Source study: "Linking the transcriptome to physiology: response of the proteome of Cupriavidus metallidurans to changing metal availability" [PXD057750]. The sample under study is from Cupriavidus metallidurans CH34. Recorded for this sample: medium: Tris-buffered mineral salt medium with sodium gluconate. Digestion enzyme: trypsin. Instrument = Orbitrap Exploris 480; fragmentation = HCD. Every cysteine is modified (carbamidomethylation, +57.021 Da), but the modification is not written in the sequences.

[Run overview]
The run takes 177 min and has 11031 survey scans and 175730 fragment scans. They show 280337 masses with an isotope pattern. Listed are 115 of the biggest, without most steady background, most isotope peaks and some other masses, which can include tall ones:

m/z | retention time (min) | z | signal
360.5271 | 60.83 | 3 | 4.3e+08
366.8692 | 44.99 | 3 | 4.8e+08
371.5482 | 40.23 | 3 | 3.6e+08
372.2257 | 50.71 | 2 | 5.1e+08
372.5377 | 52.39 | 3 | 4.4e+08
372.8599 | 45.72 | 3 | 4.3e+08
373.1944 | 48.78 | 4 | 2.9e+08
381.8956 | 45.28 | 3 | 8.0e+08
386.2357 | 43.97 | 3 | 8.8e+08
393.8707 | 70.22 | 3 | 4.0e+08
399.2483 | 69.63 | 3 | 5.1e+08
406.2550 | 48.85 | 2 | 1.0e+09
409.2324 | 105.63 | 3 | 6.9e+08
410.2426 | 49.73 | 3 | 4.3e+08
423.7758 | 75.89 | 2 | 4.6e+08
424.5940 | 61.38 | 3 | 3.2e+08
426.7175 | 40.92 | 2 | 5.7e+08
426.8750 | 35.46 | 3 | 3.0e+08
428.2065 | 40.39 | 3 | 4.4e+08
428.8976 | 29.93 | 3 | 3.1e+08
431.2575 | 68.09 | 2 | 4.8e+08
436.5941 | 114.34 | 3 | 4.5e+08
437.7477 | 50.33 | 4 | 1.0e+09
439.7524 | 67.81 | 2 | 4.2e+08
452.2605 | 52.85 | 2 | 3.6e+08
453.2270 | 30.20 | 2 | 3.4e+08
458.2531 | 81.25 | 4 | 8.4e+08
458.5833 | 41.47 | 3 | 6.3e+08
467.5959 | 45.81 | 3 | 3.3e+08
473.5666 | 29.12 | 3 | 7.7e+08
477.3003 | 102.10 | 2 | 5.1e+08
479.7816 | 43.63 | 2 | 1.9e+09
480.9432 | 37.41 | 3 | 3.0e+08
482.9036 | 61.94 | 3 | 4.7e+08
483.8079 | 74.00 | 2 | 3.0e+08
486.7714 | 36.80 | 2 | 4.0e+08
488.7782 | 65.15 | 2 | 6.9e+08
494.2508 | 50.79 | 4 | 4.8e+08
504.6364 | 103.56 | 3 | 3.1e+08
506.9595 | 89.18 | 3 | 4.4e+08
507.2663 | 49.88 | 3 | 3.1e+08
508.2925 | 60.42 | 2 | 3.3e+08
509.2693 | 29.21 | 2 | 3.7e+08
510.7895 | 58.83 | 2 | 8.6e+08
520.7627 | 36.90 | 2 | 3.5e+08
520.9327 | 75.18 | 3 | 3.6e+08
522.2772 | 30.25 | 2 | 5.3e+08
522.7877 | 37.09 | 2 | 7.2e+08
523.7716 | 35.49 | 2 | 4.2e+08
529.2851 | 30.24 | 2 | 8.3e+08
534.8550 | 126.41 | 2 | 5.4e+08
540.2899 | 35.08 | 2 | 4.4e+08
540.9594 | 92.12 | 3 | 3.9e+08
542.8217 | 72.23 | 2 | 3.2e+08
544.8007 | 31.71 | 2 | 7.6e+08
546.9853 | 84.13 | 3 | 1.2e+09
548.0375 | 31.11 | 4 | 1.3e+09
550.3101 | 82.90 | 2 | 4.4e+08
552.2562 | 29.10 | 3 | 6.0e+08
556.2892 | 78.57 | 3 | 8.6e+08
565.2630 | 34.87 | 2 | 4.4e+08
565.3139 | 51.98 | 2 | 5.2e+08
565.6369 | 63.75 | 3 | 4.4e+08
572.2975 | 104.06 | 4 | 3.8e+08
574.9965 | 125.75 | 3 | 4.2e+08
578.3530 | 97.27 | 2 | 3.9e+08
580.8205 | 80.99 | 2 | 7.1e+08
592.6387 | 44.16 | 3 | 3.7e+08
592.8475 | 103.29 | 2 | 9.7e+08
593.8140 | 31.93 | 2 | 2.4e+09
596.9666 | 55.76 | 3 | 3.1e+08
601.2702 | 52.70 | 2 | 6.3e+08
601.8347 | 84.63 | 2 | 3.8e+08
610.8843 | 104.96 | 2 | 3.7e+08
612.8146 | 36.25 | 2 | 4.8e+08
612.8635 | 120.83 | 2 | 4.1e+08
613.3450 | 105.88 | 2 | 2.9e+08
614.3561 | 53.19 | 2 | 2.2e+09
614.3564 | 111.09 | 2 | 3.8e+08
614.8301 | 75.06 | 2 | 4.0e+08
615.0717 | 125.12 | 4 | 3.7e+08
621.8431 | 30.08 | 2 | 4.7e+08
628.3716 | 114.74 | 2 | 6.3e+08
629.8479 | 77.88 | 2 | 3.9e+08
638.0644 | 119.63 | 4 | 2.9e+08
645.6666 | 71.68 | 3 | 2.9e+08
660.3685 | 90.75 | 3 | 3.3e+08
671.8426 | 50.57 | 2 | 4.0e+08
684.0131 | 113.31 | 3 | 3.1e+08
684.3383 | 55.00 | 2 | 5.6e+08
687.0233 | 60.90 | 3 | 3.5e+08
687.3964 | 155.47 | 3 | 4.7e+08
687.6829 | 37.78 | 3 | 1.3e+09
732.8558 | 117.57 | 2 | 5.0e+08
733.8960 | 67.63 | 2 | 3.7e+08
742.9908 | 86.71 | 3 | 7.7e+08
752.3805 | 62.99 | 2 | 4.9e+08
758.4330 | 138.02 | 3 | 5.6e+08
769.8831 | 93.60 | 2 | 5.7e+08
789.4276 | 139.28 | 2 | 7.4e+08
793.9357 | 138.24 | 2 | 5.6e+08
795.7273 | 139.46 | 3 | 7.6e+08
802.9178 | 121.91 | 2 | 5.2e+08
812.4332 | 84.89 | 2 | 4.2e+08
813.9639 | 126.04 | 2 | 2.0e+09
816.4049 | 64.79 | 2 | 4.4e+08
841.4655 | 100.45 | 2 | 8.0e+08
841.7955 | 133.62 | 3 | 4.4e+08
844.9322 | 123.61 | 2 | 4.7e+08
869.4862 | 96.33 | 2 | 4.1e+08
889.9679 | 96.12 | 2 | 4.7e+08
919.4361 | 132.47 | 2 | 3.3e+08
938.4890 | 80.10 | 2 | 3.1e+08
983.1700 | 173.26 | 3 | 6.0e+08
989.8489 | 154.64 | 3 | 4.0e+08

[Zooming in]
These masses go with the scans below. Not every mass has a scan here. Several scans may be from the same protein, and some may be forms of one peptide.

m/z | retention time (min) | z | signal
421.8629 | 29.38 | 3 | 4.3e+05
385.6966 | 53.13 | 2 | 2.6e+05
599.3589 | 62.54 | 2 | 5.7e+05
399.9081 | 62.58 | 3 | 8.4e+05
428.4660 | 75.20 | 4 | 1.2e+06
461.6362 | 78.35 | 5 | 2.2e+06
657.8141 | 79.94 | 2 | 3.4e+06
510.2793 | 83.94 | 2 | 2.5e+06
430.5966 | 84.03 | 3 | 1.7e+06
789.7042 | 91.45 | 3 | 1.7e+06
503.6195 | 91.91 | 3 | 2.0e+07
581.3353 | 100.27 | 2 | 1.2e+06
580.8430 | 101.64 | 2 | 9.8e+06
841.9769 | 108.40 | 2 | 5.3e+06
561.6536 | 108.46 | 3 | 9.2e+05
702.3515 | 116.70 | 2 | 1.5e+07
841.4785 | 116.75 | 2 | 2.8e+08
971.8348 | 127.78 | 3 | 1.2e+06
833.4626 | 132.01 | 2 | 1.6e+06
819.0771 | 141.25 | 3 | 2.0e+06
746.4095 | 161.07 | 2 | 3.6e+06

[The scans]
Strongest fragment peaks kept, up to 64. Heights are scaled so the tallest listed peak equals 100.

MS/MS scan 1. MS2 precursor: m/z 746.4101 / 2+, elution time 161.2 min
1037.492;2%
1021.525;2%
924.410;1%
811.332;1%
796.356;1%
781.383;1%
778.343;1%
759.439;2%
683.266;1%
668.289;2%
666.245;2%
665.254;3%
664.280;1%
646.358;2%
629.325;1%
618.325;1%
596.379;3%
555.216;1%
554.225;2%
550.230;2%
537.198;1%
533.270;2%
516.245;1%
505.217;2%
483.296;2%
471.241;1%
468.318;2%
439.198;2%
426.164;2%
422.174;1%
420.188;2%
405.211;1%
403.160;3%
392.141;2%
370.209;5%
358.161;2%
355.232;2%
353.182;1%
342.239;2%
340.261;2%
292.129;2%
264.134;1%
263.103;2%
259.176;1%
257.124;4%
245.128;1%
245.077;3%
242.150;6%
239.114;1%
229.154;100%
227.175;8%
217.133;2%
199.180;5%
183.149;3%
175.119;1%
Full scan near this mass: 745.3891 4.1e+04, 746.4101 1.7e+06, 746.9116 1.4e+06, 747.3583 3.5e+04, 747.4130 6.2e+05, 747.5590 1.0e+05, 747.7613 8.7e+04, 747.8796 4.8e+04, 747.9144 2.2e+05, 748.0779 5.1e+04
Best candidate: IILQQYFDELPL (0.99)
Peak identities:
| m/z | ion |
|---|---|
| 229.15 | y2 |
| 227.18 | b2 |
| 242.15 | int. LQ |
| 199.18 | a2 |
| 370.21 | int. LQQ |
| 257.12 | int. QQ |
| 596.38 | b5 |
| 245.08 | int. DE |
| 468.32 | b4 |
| 759.44 | b6 |
| 483.30 | int. ILQQ |
| 355.23 | int. ILQ |
| 340.26 | b3 |
| 263.10 | int. FD |
| 358.16 | int. DEL |
| 342.24 | y3 |
| 426.16 | int. YFD |
| 1021.53 | b8 |
| 420.19 | int. QQY |
| 554.23 | int. QYFD |
| 439.20 | int. QYF |
| 292.13 | int. QY |
| 533.27 | int. LQQY |
| 264.13 | int. QY-CO |

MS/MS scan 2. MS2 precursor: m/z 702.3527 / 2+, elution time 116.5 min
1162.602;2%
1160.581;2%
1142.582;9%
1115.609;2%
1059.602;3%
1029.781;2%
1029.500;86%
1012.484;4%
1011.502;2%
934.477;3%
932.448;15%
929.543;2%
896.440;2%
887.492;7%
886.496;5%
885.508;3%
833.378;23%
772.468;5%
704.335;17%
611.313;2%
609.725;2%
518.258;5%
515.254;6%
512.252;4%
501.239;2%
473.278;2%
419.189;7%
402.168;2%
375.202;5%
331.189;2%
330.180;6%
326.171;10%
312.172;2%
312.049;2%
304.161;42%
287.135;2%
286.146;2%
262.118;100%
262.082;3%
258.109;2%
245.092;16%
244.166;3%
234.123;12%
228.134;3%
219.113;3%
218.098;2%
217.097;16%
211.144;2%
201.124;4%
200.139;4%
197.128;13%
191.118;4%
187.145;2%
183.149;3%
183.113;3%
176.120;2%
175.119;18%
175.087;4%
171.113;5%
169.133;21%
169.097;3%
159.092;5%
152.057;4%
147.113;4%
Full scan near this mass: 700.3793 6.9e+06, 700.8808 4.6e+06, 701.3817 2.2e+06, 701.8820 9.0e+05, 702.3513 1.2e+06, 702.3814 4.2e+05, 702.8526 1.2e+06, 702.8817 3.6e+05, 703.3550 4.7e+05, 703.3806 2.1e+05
Best candidate: FNLPVEWVDER (0.99)
Peak identities:
| m/z | ion |
|---|---|
| 262.12 | b2 |
| 1029.50 | y8 |
| 304.16 | y2 |
| 833.38 | y6 |
| 169.13 | int. PV-CO |
| 175.12 | y1 |
| 704.34 | y5 |
| 245.09 | b2-NH3 |
| 932.45 | y7 |
| 197.13 | int. PV |
| 234.12 | a2 |
| 326.17 | int. PVE |
| 1142.58 | y9 |
| 419.19 | y3 |
| 515.25 | y8(2+) |
| 518.26 | y4 |
| 159.09 | Imm-W |
| 375.20 | b3 |
| 200.14 | int. NL-CO |
| 512.25 | int. PVEW |
| 183.15 | int. LP-CO |
| 228.13 | int. NL |
| 211.14 | int. LP |
| 287.14 | y2-NH3 |

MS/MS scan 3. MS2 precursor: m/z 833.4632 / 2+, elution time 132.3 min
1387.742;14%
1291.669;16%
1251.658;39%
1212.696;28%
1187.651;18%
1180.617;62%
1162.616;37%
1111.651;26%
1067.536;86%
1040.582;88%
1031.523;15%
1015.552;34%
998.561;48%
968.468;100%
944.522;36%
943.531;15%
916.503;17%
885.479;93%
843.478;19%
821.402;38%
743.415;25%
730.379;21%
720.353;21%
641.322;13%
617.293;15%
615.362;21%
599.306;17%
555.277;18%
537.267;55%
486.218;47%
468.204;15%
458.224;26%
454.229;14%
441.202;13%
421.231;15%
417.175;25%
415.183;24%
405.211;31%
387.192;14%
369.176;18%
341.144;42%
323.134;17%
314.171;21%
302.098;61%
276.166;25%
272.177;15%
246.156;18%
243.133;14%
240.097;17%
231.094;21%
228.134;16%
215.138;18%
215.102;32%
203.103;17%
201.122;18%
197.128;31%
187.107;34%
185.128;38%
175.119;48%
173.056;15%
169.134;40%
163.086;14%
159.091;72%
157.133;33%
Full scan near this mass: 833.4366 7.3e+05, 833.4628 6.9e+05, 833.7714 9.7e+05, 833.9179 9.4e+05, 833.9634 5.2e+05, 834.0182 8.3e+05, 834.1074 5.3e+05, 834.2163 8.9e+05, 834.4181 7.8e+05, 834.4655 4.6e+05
Best candidate: [Gln->pyro-Glu]-QASALTILPNVTVEAR (0.90)
Peak identities:
| m/z | ion |
|---|---|
| 885.48 | y8 |
| 537.27 | b6-H2O |
| 998.56 | y9 |
| 175.12 | y1 |
| 341.14 | b4 |
| 1212.70 | y11 |
| 1111.65 | y10 |
| 246.16 | y2 |
| 555.28 | b6 |
| 323.13 | b4-H2O |
| 454.23 | b5 |
Likely interfering peptide: DVVQQATQQLAEFPTVQALQQR [z=3] - b2 215.10, b3 314.17, b6 641.32, y6 743.42, y8 943.53, y9 1040.58, y10 1187.65

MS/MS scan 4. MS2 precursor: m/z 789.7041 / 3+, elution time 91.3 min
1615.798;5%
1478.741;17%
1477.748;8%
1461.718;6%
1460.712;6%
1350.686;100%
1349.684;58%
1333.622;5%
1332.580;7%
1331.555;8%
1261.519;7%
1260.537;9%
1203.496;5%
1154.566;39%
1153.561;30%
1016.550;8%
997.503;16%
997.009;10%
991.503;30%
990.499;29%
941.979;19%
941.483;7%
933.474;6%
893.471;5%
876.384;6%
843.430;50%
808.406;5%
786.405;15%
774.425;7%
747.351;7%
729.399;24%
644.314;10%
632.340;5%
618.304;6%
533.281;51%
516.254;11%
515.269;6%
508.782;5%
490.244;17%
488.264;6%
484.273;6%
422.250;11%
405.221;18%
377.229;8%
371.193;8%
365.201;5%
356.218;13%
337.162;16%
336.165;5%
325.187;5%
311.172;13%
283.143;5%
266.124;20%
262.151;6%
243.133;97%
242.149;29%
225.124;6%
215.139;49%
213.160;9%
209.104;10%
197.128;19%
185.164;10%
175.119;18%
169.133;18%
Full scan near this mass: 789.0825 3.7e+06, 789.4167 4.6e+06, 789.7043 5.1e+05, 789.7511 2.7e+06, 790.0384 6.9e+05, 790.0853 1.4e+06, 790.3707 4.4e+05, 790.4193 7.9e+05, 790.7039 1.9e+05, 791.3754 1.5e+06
Best candidate: LVVGMPVNPEAGPDDEEQPSMR (0.90)
Peak identities:
| m/z | ion |
|---|---|
| 175.12 | y1 |
| 490.24 | y4 |
| 185.16 | a2 |
| 213.16 | b2 |
| 1331.56 | y12 |
| 747.35 | y6 |
| 618.30 | y5 |
| 876.38 | y7 |
| 1203.50 | y10 |
Likely interfering peptide: LEIQPVAHQPVYFGGPVQTER [z=3] - b2 243.13, b3 356.22, y5 632.34, y8 843.43, y9 990.50, b9 1016.55, y10 1153.56, y12 1349.68, y13 1477.75

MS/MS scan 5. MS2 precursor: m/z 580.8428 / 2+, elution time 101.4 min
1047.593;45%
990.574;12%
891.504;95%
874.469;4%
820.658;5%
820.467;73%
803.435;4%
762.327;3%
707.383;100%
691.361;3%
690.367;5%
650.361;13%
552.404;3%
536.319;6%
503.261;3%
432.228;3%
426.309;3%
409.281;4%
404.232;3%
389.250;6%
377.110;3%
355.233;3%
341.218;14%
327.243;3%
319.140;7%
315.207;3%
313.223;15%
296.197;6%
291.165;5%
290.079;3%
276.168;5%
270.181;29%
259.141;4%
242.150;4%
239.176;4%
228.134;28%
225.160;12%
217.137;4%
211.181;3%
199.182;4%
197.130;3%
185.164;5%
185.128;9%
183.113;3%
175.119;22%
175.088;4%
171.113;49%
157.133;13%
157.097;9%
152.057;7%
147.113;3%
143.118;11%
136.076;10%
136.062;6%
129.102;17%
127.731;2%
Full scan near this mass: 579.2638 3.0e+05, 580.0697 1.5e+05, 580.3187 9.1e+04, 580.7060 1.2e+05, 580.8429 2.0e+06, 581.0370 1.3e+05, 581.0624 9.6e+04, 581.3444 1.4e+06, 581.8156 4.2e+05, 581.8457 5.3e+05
Best candidate: IGVALGNFITR (0.99)
Peak identities:
| m/z | ion |
|---|---|
| 707.38 | y6 |
| 891.50 | y8 |
| 820.47 | y7 |
| 171.11 | b2 |
| 1047.59 | y10 |
| 270.18 | b3 |
| 228.13 | int. GVA |
| 175.12 | y1 |
| 129.10 | int. GV-CO |
| 313.22 | a4 |
| 341.22 | b4 |
| 157.13 | int. AL-CO |
| 650.36 | y5 |
| 990.57 | y9 |
| 143.12 | a2 |
| 185.13 | int. AL |
| 157.10 | int. GV |
| 319.14 | int. GNF |
| 389.25 | y3 |
| 536.32 | y4 |
| 276.17 | y2 |
| 259.14 | y2-NH3 |
| 242.15 | int. ALG |
| 803.44 | y7-NH3 |

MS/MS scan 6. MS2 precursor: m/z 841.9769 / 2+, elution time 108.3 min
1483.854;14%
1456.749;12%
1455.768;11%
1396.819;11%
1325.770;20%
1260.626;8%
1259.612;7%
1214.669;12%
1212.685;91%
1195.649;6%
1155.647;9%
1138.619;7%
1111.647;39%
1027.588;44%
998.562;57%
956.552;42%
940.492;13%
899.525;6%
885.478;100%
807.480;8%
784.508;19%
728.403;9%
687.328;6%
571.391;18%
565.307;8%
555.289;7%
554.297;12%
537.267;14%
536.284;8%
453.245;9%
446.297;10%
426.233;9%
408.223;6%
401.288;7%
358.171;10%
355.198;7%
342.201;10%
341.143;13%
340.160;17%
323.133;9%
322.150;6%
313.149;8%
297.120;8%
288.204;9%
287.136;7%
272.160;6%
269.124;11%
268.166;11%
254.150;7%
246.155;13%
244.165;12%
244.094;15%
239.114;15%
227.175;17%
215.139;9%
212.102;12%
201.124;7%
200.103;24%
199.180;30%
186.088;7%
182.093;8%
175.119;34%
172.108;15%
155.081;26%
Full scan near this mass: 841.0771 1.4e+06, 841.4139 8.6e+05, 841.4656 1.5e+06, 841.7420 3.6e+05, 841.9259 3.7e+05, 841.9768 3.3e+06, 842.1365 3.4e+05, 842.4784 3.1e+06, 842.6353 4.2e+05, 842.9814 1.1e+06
Compared with scan 3, this peptide measures about 17.03 Da heavier. Shared peaks include that scan's y1, y2, y8, y9, y10 and y11. Shifted by that mass: scan 3's b4 to 358.17.
Best candidate: QASALTILPNVTVEAR (0.99)
Peak identities:
| m/z | ion |
|---|---|
| 885.48 | y8 |
| 1212.69 | y11 |
| 998.56 | y9 |
| 1111.65 | y10 |
| 175.12 | y1 |
| 199.18 | int. IL-CO |
| 200.10 | b2 |
| 1325.77 | y12 |
| 227.18 | int. IL |
| 340.16 | b4-H2O |
| 172.11 | a2 |
| 1483.85 | y14 |
| 341.14 | b4-NH3 |
| 246.16 | y2 |
| 212.10 | int. PN |
| 554.30 | b6-H2O |
| 1396.82 | y13 |
| 269.12 | b3-H2O |
| 358.17 | b4 |
| 215.14 | int. LT |
| 453.25 | b5-H2O |
| 182.09 | b2-H2O |
| 201.12 | int. VT |
| 254.15 | int. SAL-H2O |
| 287.14 | b3 |
| 1195.65 | y11-NH3 |
| 272.16 | int. SAL |

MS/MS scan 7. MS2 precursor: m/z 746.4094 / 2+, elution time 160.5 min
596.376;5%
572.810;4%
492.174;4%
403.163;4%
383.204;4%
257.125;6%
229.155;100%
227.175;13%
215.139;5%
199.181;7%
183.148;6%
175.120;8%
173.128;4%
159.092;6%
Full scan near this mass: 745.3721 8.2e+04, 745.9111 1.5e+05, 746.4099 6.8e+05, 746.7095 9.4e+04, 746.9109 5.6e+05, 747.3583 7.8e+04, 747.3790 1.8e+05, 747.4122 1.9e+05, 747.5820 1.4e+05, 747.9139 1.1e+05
The same precursor as scan 1. Shared peaks include that scan's b2, b5 and y2.
Best candidate: IILQQYFDELPL (0.90)
Peak identities:
| m/z | ion |
|---|---|
| 229.16 | y2 |
| 227.18 | b2 |
| 199.18 | a2 |
| 257.13 | int. QQ |
| 596.38 | b5 |

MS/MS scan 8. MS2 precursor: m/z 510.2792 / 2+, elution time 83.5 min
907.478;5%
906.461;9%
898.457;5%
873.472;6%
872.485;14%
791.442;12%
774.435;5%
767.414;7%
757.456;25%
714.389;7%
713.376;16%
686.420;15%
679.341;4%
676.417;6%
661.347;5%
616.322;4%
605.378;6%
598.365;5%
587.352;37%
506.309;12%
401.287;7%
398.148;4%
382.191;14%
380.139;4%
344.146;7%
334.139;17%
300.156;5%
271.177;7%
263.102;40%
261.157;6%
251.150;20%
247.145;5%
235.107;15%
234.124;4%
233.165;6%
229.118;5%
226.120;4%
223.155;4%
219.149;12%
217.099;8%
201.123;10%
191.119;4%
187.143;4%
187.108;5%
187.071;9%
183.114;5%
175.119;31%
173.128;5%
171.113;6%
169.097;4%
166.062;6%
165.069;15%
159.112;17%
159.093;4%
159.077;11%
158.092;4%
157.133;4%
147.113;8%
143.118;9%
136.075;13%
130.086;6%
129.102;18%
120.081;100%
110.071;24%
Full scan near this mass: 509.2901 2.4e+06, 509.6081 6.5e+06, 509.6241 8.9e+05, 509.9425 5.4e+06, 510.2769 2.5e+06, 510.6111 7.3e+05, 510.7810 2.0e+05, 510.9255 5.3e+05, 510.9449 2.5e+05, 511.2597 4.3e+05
Best candidate: FDAVGELIR (0.99)
Peak identities:
| m/z | ion |
|---|---|
| 120.08 | Imm-F |
| 263.10 | b2 |
| 587.35 | y5 |
| 175.12 | y1 |
| 757.46 | y7 |
| 334.14 | b3 |
| 686.42 | y6 |
| 235.11 | a2 |
| 872.49 | y8 |
| 159.08 | int. DA-CO |
| 143.12 | int. AV-CO |
| 187.07 | int. DA |
| 271.18 | y2-NH3 |
| 401.29 | y3 |
| 171.11 | int. AV |
| 300.16 | int. GEL |
| 158.09 | y1-NH3 |

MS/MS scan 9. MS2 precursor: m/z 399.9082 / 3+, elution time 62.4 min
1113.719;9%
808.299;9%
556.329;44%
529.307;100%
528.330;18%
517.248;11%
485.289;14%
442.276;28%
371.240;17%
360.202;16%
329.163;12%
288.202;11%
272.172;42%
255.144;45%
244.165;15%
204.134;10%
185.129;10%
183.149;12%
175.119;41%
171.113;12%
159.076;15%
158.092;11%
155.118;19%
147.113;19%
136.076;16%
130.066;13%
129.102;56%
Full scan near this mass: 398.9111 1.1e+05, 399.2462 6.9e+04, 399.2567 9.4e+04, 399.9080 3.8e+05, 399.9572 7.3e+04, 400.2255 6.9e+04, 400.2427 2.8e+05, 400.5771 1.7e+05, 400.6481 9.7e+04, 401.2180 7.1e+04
Best candidate: KVWAAISAVPR (0.99)
Peak identities:
| m/z | ion |
|---|---|
| 529.31 | y5 |
| 255.14 | y2-NH3 |
| 556.33 | b5 |
| 272.17 | y2 |
| 175.12 | y1 |
| 442.28 | y4 |
| 528.33 | a5 |
| 371.24 | y3 |
| 159.08 | int. SA |
| 485.29 | b4 |
| 329.16 | int. WAA |
| 171.11 | int. AV |
| 158.09 | y1-NH3 |
| 185.13 | int. AI |

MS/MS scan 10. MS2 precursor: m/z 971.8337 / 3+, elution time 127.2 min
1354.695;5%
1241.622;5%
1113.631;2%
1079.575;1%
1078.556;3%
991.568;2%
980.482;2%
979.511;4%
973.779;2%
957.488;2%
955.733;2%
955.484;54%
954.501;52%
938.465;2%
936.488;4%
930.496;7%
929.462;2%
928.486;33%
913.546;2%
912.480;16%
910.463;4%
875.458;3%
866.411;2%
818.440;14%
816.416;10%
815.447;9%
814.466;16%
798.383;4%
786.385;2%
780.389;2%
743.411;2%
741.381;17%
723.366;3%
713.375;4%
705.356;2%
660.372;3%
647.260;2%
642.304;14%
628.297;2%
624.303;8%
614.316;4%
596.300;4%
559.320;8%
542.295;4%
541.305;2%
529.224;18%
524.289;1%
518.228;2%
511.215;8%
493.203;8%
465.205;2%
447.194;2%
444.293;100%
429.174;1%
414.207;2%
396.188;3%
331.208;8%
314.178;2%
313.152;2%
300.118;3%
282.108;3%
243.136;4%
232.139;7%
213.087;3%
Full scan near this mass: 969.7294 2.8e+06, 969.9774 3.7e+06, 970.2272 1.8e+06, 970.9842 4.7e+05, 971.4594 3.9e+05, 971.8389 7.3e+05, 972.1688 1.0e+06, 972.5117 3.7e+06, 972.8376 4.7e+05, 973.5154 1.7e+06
Best candidate: VDGTQVHEIVYLPDSFAEVPPTSALTK (0.90)
Peak identities:
| m/z | ion |
|---|---|
| 814.47 | y8 |
| 1354.70 | b12 |
| 1241.62 | b11 |
| 723.37 | y14-NH3(2+) |
| 1078.56 | b10 |
| 866.41 | b8 |
| 780.39 | y15(2+) |
| 913.55 | y9 |
| 1113.63 | y11 |

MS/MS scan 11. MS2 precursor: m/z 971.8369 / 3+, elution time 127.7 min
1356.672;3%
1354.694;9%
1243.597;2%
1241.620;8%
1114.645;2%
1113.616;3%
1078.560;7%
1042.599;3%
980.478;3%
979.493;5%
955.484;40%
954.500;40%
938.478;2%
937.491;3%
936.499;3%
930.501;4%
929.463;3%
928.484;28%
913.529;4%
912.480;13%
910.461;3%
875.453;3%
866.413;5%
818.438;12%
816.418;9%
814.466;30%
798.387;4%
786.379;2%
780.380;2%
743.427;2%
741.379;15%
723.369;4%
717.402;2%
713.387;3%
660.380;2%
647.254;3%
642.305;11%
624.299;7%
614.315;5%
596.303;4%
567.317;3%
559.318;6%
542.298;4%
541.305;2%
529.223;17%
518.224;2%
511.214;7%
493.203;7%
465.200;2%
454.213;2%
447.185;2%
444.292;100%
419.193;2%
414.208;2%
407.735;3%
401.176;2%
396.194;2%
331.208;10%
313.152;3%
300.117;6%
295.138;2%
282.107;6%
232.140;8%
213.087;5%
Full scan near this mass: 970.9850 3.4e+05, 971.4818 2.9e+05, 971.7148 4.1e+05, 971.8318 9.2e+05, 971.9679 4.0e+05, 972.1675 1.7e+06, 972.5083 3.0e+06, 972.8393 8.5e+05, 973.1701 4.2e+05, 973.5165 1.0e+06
Same precursor as scan 10 and at about the same time. Shared peaks include scan 10's b8, b10, b11, b12, y8, y9 and y11.
Best candidate: VDGTQVHEIVYLPDSFAEVPPTSALTK (0.90)
Peak identities:
| m/z | ion |
|---|---|
| 814.47 | y8 |
| 1354.69 | b12 |
| 1241.62 | b11 |
| 1078.56 | b10 |
| 979.49 | b9 |
| 866.41 | b8 |
| 913.53 | y9 |
| 723.37 | y14-NH3(2+) |
| 1113.62 | y11 |
| 407.74 | y8(2+) |
| 1042.60 | y10 |
| 717.40 | y7 |

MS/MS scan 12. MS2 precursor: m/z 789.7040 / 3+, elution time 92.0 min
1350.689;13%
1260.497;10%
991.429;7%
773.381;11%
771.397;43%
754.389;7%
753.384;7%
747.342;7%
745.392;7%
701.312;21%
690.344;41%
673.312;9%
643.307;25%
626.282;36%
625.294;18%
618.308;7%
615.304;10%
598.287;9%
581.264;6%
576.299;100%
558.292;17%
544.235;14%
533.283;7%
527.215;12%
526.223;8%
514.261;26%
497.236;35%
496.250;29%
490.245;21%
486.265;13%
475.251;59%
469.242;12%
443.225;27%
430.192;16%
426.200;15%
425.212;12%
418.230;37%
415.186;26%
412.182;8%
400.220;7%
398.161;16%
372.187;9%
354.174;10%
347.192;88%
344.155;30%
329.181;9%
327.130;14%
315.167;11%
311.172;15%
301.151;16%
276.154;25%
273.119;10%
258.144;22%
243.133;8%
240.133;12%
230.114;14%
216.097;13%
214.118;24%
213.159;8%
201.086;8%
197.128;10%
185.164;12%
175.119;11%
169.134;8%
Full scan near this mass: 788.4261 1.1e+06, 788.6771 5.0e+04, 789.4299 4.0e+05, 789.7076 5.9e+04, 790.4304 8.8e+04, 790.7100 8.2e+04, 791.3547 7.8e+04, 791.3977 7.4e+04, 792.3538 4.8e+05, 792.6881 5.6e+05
The same precursor as scan 4. Recurring here: scan 4's b2, y1, y4, y5 and y6.
Best candidate: LVVGMPVNPEAGPDDEEQPSMR (0.90)
Peak identities:
| m/z | ion |
|---|---|
| 490.25 | y4 |
| 430.19 | y7-NH3(2+) |
| 185.16 | a2 |
| 175.12 | y1 |
| 1260.50 | y11 |
| 213.16 | b2 |
| 991.43 | y8 |
| 747.34 | y6 |
| 618.31 | y5 |

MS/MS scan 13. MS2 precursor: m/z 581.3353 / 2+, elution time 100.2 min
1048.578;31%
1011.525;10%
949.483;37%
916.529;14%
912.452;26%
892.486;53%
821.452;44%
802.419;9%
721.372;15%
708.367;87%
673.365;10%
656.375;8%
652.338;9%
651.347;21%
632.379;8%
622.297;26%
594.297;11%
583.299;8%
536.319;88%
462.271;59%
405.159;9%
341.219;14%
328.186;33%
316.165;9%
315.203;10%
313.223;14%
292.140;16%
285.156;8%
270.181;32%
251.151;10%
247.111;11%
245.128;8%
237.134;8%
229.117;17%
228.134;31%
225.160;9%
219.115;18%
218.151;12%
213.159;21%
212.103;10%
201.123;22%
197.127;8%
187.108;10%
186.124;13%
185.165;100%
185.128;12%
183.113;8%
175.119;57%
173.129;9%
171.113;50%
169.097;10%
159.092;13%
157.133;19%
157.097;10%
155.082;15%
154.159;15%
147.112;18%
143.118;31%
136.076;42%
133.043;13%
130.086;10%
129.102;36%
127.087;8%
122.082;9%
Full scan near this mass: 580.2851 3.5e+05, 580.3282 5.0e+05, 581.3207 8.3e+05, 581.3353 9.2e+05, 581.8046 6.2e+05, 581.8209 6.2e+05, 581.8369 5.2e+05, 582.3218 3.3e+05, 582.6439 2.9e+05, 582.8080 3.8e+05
Compared with scan 5, the neutral mass is about 0.98 Da heavier. Recurring here: that scan's b2, b3, b4, y1 and y4. Moved by the same mass: that scan's y5 to 651.35, y6 to 708.37, y7 to 821.45, y8 to 892.49, y10 to 1048.58.
Best candidate: IGVALGN[Deamidated]FITR (0.99)
Peak identities:
| m/z | ion |
|---|---|
| 536.32 | y4 |
| 708.37 | y6 |
| 175.12 | y1 |
| 892.49 | y8 |
| 171.11 | b2 |
| 821.45 | y7 |
| 270.18 | b3 |
| 1048.58 | y10 |
| 143.12 | a2 |
| 228.13 | int. GVA |
| 651.35 | y5 |
| 313.22 | a4 |
| 341.22 | b4 |

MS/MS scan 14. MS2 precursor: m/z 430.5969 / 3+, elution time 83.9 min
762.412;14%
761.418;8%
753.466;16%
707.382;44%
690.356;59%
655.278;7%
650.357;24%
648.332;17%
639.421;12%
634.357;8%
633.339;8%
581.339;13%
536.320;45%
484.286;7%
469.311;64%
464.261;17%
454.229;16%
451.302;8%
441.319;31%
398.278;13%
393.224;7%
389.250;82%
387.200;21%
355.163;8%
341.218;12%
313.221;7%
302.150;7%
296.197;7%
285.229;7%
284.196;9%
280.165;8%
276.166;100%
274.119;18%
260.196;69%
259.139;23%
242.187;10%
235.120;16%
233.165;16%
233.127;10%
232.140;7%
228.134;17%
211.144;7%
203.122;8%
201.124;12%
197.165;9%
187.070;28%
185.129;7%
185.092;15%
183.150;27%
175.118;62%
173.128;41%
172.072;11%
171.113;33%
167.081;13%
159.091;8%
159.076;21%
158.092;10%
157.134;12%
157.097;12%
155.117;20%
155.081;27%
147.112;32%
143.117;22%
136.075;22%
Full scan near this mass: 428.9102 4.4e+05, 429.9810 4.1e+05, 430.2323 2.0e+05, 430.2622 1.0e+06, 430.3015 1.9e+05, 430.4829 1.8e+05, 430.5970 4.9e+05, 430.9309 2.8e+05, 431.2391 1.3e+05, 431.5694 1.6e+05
Best candidate: KIGVALGNFITR selected as M+1 (0.99)
Peak identities:
| m/z | ion |
|---|---|
| 276.17 | y2 |
| 389.25 | y3 |
| 469.31 | b5 |
| 175.12 | y1 |
| 690.36 | y6-NH3 |
| 536.32 | y4 |
| 707.38 | y6 |
| 171.11 | int. IG |
| 441.32 | a5 |
| 650.36 | y5 |
| 259.14 | y2-NH3 |
| 143.12 | int. IG-CO |
| 228.13 | int. GVA |
| 753.47 | b8 |
| 398.28 | b4 |
| 157.13 | int. AL-CO |
| 341.22 | int. IGVA |
| 157.10 | int. GV |
| 639.42 | b7 |
| 172.07 | int. GN |
| 158.09 | y1-NH3 |
| 242.19 | b2 |
| 284.20 | int. VAL |
| 633.34 | y5-NH3 |
| 451.30 | b5-H2O |
| 185.13 | int. AL |

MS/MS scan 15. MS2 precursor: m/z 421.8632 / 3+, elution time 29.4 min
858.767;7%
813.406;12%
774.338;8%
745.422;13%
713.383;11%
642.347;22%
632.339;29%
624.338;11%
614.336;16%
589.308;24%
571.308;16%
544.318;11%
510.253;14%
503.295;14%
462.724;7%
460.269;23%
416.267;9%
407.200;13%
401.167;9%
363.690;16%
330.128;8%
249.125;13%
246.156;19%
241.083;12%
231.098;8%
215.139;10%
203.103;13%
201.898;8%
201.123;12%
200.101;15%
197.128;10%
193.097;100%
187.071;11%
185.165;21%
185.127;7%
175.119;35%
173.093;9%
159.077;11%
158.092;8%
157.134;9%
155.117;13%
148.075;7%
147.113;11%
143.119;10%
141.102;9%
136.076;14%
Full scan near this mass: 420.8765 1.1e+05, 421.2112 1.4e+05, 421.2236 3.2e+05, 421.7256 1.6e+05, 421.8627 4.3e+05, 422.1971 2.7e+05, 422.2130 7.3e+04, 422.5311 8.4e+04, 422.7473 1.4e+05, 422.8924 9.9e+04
Best candidate: none found

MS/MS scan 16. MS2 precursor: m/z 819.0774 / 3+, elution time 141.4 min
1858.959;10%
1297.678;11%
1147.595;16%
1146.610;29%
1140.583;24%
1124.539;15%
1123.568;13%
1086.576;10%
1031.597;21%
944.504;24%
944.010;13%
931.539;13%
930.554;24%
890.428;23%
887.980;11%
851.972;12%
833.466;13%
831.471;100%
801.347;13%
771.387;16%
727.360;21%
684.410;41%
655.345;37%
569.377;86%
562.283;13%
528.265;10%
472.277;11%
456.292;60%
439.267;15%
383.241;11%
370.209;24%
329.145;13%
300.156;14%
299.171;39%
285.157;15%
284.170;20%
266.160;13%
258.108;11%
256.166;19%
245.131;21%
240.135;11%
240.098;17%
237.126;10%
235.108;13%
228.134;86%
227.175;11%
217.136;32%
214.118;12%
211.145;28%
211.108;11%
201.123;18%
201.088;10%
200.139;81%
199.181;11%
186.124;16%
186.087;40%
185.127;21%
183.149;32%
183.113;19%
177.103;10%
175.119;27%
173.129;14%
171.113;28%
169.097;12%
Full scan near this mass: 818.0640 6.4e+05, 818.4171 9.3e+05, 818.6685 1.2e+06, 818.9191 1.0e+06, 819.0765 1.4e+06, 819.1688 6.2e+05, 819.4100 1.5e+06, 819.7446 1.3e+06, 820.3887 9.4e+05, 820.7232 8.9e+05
Best candidate: VAEQLDAYYANADTVFDLPLAR (0.99)
Peak identities:
| m/z | ion |
|---|---|
| 831.47 | y7 |
| 569.38 | y5 |
| 456.29 | y4 |
| 684.41 | y6 |
| 1146.61 | y10 |
| 171.11 | b2 |
| 175.12 | y1 |
| 930.55 | y8 |
| 890.43 | b8 |
| 1031.60 | y9 |
| 727.36 | b7 |
| 439.27 | y4-NH3 |
| 1124.54 | b10 |
| 300.16 | b3 |
| 329.15 | int. AEQ |
Likely interfering peptide: NLAAIMITYPSTHGVFEQGVQQICDIVHK [z=4] - b2 228.13, y2 284.17, b3 299.17, b4 370.21, y3 383.24, y6 771.39, y9 1140.58

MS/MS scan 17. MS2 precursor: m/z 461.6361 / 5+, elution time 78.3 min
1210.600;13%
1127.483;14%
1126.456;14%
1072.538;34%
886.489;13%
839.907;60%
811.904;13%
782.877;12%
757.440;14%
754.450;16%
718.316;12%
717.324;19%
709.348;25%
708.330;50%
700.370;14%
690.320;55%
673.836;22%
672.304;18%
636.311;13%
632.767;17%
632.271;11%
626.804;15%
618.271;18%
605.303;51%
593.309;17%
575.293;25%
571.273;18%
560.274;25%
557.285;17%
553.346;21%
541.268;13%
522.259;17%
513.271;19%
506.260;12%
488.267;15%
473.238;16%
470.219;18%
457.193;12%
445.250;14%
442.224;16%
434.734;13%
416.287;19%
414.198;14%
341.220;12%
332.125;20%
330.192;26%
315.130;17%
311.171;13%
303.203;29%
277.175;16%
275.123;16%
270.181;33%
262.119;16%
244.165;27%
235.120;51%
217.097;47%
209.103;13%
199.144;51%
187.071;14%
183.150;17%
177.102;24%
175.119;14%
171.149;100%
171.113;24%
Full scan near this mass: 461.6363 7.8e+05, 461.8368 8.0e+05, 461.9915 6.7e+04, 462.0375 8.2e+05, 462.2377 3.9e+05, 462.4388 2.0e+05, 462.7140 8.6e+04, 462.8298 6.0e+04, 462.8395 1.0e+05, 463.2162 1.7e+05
Best candidate: VVAAN[Deamidated]GLGGFAHHGEEGFHLGVK (0.90)
Peak identities:
| m/z | ion |
|---|---|
| 171.15 | a2 |
| 839.91 | y16(2+) |
| 199.14 | b2 |
| 605.30 | y11(2+) |
| 1072.54 | y10 |
| 270.18 | b3 |
| 303.20 | y3 |
| 560.27 | y16(3+) |
| 709.35 | y13(2+) |
| 171.11 | int. VA |
| 673.84 | y12(2+) |
| 553.35 | y5 |
| 416.29 | y4 |
| 513.27 | b6 |
| 522.26 | y14(3+) |
| 315.13 | int. AAN[Deamidated]G |
| 262.12 | int. GGF |
| 275.12 | int. HH |
| 473.24 | y13(3+) |
| 277.18 | y5(2+) |
| 187.07 | int. AN[Deamidated] |
| 757.44 | y7 |
| 886.49 | y8 |
| 209.10 | int. AH |
| 434.73 | y8-H2O(2+) |
| 541.27 | y15(3+) |
| 636.31 | b14-H2O(2+) |
| 782.88 | y14(2+) |
| 341.22 | b4 |

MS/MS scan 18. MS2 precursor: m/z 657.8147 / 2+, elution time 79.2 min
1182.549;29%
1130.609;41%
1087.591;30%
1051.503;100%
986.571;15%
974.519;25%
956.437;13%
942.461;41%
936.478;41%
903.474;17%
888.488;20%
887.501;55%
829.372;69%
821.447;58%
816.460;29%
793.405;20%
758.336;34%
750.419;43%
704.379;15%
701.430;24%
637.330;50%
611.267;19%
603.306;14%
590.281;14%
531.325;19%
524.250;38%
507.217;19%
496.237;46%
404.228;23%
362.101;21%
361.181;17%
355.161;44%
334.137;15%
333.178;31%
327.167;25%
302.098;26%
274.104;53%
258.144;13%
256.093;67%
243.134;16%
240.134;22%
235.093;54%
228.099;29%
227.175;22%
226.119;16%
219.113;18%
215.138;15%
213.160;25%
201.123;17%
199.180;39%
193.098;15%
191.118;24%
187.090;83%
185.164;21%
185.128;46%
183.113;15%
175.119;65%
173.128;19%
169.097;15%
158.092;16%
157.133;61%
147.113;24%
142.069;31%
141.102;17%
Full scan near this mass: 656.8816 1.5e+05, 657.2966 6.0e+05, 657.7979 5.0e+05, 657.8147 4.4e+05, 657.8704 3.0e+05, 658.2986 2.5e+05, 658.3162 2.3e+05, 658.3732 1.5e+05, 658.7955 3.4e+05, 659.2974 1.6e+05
Best candidate: DGTVLAFDYGEK (0.99)
Peak identities:
| m/z | ion |
|---|---|
| 829.37 | y7 |
| 256.09 | b3-H2O |
| 274.10 | b3 |
| 496.24 | y4 |
| 355.16 | b4-H2O |
| 942.46 | y8 |
| 758.34 | y6 |
| 333.18 | y3 |
| 147.11 | y1 |
| 611.27 | y5 |
| 334.14 | int. AFD |
| 258.14 | y2-H2O |

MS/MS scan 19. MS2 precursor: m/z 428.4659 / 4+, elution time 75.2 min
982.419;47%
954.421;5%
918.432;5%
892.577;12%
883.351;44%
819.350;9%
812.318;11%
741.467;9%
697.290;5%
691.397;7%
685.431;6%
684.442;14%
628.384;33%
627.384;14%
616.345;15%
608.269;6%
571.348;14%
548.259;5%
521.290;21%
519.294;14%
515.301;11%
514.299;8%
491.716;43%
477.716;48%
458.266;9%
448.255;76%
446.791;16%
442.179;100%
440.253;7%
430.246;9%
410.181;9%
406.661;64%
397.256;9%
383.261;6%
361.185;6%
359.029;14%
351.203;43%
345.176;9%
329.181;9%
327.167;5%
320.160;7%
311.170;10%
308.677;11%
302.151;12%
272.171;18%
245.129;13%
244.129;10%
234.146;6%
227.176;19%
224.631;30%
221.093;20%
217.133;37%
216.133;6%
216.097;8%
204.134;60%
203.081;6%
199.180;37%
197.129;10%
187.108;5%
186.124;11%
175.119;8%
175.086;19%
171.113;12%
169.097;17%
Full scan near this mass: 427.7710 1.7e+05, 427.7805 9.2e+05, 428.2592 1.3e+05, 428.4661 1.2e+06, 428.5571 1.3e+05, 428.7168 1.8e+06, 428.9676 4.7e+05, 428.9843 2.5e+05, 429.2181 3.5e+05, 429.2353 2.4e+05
Best candidate: M[Oxidation]QHHFDAVLPAPFGK (0.99)
Peak identities:
| m/z | ion |
|---|---|
| 442.18 | b7(2+) |
| 448.26 | y4 |
| 406.66 | b6(2+) |
| 204.13 | y2 |
| 982.42 | b8 |
| 883.35 | b7 |
| 351.20 | y3 |
| 491.72 | b8(2+) |
| 217.13 | int. PF-CO |
| 224.63 | y4(2+) |
| 169.10 | int. PA |
| 616.35 | y6 |
| 519.29 | y5 |
| 245.13 | int. PF |
| 171.11 | int. AV |
| 302.15 | int. PFG |
| 812.32 | b6 |
| 186.12 | y2-H2O |
| 308.68 | y6(2+) |
| 819.35 | b7-CH4SO |
| 430.25 | y4-H2O |
| 697.29 | b5 |
| 187.11 | y2-NH3 |
| 954.42 | a8 |
| 548.26 | b9(2+) |

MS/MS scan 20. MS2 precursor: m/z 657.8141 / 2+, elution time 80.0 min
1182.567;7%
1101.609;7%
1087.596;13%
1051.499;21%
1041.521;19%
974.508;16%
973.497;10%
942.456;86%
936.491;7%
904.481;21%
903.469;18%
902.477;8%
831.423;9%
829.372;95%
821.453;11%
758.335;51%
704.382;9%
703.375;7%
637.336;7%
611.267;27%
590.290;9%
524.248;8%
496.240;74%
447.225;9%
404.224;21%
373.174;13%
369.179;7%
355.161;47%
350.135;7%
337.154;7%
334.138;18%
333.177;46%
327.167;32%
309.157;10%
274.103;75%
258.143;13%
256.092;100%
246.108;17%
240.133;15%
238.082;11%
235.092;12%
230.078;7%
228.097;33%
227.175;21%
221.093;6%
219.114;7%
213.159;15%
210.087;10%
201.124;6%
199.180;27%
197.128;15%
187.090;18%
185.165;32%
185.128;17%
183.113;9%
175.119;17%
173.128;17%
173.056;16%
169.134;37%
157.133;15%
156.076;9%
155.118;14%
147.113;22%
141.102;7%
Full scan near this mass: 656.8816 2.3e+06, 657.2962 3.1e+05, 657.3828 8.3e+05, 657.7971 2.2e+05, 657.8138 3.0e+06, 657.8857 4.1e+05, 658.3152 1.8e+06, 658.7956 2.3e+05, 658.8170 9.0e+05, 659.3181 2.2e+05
The same precursor as scan 18. The peaks in common include that scan's b3, y1, y3, y4, y5, y6, y7 and y8.
Best candidate: DGTVLAFDYGEK (0.99)
Peak identities:
| m/z | ion |
|---|---|
| 256.09 | b3-H2O |
| 829.37 | y7 |
| 942.46 | y8 |
| 274.10 | b3 |
| 496.24 | y4 |
| 758.34 | y6 |
| 355.16 | b4-H2O |
| 333.18 | y3 |
| 185.17 | int. VL-CO |
| 611.27 | y5 |
| 147.11 | y1 |
| 1041.52 | y9 |
| 334.14 | int. AFD |
| 185.13 | int. LA |
| 173.13 | int. TV-CO |
| 246.11 | a3 |
| 173.06 | b2 |
| 157.13 | int. LA-CO |
| 213.16 | int. VL |
| 373.17 | b4 |
| 258.14 | y2-H2O |
| 183.11 | int. TV-H2O |
| 447.23 | int. LAFD |
| 219.11 | int. AF |
| 1182.57 | y11-NH3 |
| 350.14 | int. YGE |
| 201.12 | int. TV |
| 221.09 | int. YG |

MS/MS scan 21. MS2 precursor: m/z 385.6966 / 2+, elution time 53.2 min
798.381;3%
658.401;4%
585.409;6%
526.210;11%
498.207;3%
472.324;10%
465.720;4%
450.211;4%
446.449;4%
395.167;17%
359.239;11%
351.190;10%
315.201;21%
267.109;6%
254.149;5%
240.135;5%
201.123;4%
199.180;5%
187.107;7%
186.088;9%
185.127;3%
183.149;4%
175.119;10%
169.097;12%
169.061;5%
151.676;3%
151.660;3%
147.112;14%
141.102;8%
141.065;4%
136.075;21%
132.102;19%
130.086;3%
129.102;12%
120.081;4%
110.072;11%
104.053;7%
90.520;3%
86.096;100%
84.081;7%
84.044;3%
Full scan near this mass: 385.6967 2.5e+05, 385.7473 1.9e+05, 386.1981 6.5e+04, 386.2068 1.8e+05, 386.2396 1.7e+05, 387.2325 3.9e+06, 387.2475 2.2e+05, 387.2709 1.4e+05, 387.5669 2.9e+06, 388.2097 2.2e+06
Best candidate: HEGAMLL (0.55); else another sequence or form (0.45)
Peak identities:
| m/z | ion |
|---|---|
| 86.10 | Imm-L/I |
| 132.10 | y1 |
| 395.17 | b4 |
| 110.07 | Imm-H |
| 526.21 | b5 |
| 104.05 | Imm-M |
| 267.11 | b2 |
| 84.04 | Imm-E-H2O |

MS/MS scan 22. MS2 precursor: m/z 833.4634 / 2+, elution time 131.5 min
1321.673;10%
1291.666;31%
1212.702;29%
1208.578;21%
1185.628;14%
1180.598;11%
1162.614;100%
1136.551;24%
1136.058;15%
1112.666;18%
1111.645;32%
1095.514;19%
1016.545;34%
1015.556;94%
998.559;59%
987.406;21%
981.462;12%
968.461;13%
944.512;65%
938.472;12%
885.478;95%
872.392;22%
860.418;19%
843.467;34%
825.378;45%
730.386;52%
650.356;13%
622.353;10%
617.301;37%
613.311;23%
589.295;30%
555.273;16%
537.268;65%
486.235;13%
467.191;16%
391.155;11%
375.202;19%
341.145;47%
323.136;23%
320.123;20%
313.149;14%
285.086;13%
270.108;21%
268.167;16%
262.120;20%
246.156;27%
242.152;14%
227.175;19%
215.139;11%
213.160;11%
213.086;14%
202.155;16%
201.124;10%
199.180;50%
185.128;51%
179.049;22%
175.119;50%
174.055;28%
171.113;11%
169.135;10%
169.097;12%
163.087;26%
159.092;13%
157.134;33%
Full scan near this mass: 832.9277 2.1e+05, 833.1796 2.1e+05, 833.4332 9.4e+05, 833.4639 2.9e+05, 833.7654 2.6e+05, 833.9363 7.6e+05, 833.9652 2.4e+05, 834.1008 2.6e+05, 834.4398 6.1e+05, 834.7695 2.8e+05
Same precursor as scan 3. Recurring here: that scan's b4, b6, y1, y2, y8, y9, y10 and y11.
Best candidate: [Gln->pyro-Glu]-QASALTILPNVTVEAR (0.99)
Peak identities:
| m/z | ion |
|---|---|
| 885.48 | y8 |
| 537.27 | b6-H2O |
| 998.56 | y9 |
| 175.12 | y1 |
| 341.15 | b4 |
| 1111.65 | y10 |
| 1212.70 | y11 |
| 246.16 | y2 |
| 323.14 | b4-H2O |
| 270.11 | b3 |
| 375.20 | y3 |
| 555.27 | b6 |
| 313.15 | a4 |
| 650.36 | b7-H2O |

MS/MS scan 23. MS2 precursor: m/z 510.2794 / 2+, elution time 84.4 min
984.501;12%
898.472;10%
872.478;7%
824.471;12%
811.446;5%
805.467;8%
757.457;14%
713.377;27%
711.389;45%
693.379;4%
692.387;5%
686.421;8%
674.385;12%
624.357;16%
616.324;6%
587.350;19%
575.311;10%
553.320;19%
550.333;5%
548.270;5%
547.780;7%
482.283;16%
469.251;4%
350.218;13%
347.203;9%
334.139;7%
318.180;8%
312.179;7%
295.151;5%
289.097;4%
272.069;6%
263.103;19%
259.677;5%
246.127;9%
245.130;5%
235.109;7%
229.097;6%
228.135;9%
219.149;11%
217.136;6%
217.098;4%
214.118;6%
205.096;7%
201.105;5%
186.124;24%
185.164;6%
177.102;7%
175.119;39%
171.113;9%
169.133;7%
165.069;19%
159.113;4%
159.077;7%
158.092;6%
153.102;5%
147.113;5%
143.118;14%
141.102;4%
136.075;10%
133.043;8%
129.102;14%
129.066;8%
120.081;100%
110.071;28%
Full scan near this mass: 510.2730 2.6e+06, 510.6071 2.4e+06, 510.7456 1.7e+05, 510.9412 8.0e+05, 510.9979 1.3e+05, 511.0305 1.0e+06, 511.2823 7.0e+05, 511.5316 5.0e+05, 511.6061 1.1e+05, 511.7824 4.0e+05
The same precursor as scan 8. The peaks in common include scan 8's b2, b3, y1, y5, y6, y7 and y8.
Best candidate: FDAVGELIR (0.99)
Peak identities:
| m/z | ion |
|---|---|
| 120.08 | Imm-F |
| 175.12 | y1 |
| 587.35 | y5 |
| 263.10 | b2 |
| 757.46 | y7 |
| 228.14 | int. AVG |
| 686.42 | y6 |
| 235.11 | a2 |
| 872.48 | y8 |
| 334.14 | b3 |
| 158.09 | y1-NH3 |
Likely interfering peptide: LGFVQCISAAGLHR [z=3] - b2 171.11, y2 312.18, b3 318.18, y4 482.28, y5 553.32, y6 624.36, y7 711.39, y8 824.47, y9 984.50

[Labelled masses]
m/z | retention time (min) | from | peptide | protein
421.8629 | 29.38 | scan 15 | not assigned | -
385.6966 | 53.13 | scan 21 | HEGAMLL (uncertain) | ogt1, if the peptide is right
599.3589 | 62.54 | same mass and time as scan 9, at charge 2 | KVWAAISAVPR | ogt1
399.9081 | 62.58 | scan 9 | KVWAAISAVPR | ogt1
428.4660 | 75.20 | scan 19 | M[Oxidation]QHHFDAVLPAPFGK | ogt1
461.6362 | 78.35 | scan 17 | VVAAN[Deamidated]GLGGFAHHGEEGFHLGVK | ogt1
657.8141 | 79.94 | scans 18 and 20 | DGTVLAFDYGEK | Rmet_2742
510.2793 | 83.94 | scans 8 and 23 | FDAVGELIR | Rmet_2742
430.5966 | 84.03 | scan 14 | KIGVALGNFITR selected as M+1 | Rmet_2742
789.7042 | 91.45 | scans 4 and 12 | LVVGMPVNPEAGPDDEEQPSMR | Rmet_2742
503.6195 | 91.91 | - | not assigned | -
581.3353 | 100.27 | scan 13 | IGVALGN[Deamidated]FITR | Rmet_2742
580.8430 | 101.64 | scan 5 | IGVALGNFITR | Rmet_2742
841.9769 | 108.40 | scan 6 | QASALTILPNVTVEAR | Rmet_2742
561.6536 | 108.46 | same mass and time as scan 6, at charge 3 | QASALTILPNVTVEAR | Rmet_2742
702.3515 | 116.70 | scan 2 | FNLPVEWVDER | Rmet_2742
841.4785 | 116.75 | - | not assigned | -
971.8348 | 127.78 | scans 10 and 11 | VDGTQVHEIVYLPDSFAEVPPTSALTK | ogt1
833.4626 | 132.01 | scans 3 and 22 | [Gln->pyro-Glu]-QASALTILPNVTVEAR | Rmet_2742
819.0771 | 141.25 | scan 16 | VAEQLDAYYANADTVFDLPLAR | ogt1
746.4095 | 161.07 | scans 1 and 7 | IILQQYFDELPL | Rmet_2742

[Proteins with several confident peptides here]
- Scans 1, 2, 3, 4, 5, 6, 7, 8, 12, 13, 14, 18, 20, 22 and 23: 8 peptides of Putative pre-16S rRNA nuclease (Rmet_2742, Q1LJR1). These scans cover residues 16-64, 71-92, 105-115 and 138-149 of its 149 residues.
- Scans 9, 10, 11, 16, 17 and 19: 5 peptides of Methylated-DNA (Protein)-cysteine S-methyltransferase (ogt1, Q1LR20). These scans cover residues 1-15, 20-46, 48-69, 77-87 and 125-147 of its 159 residues. Scan 21 may belong here too.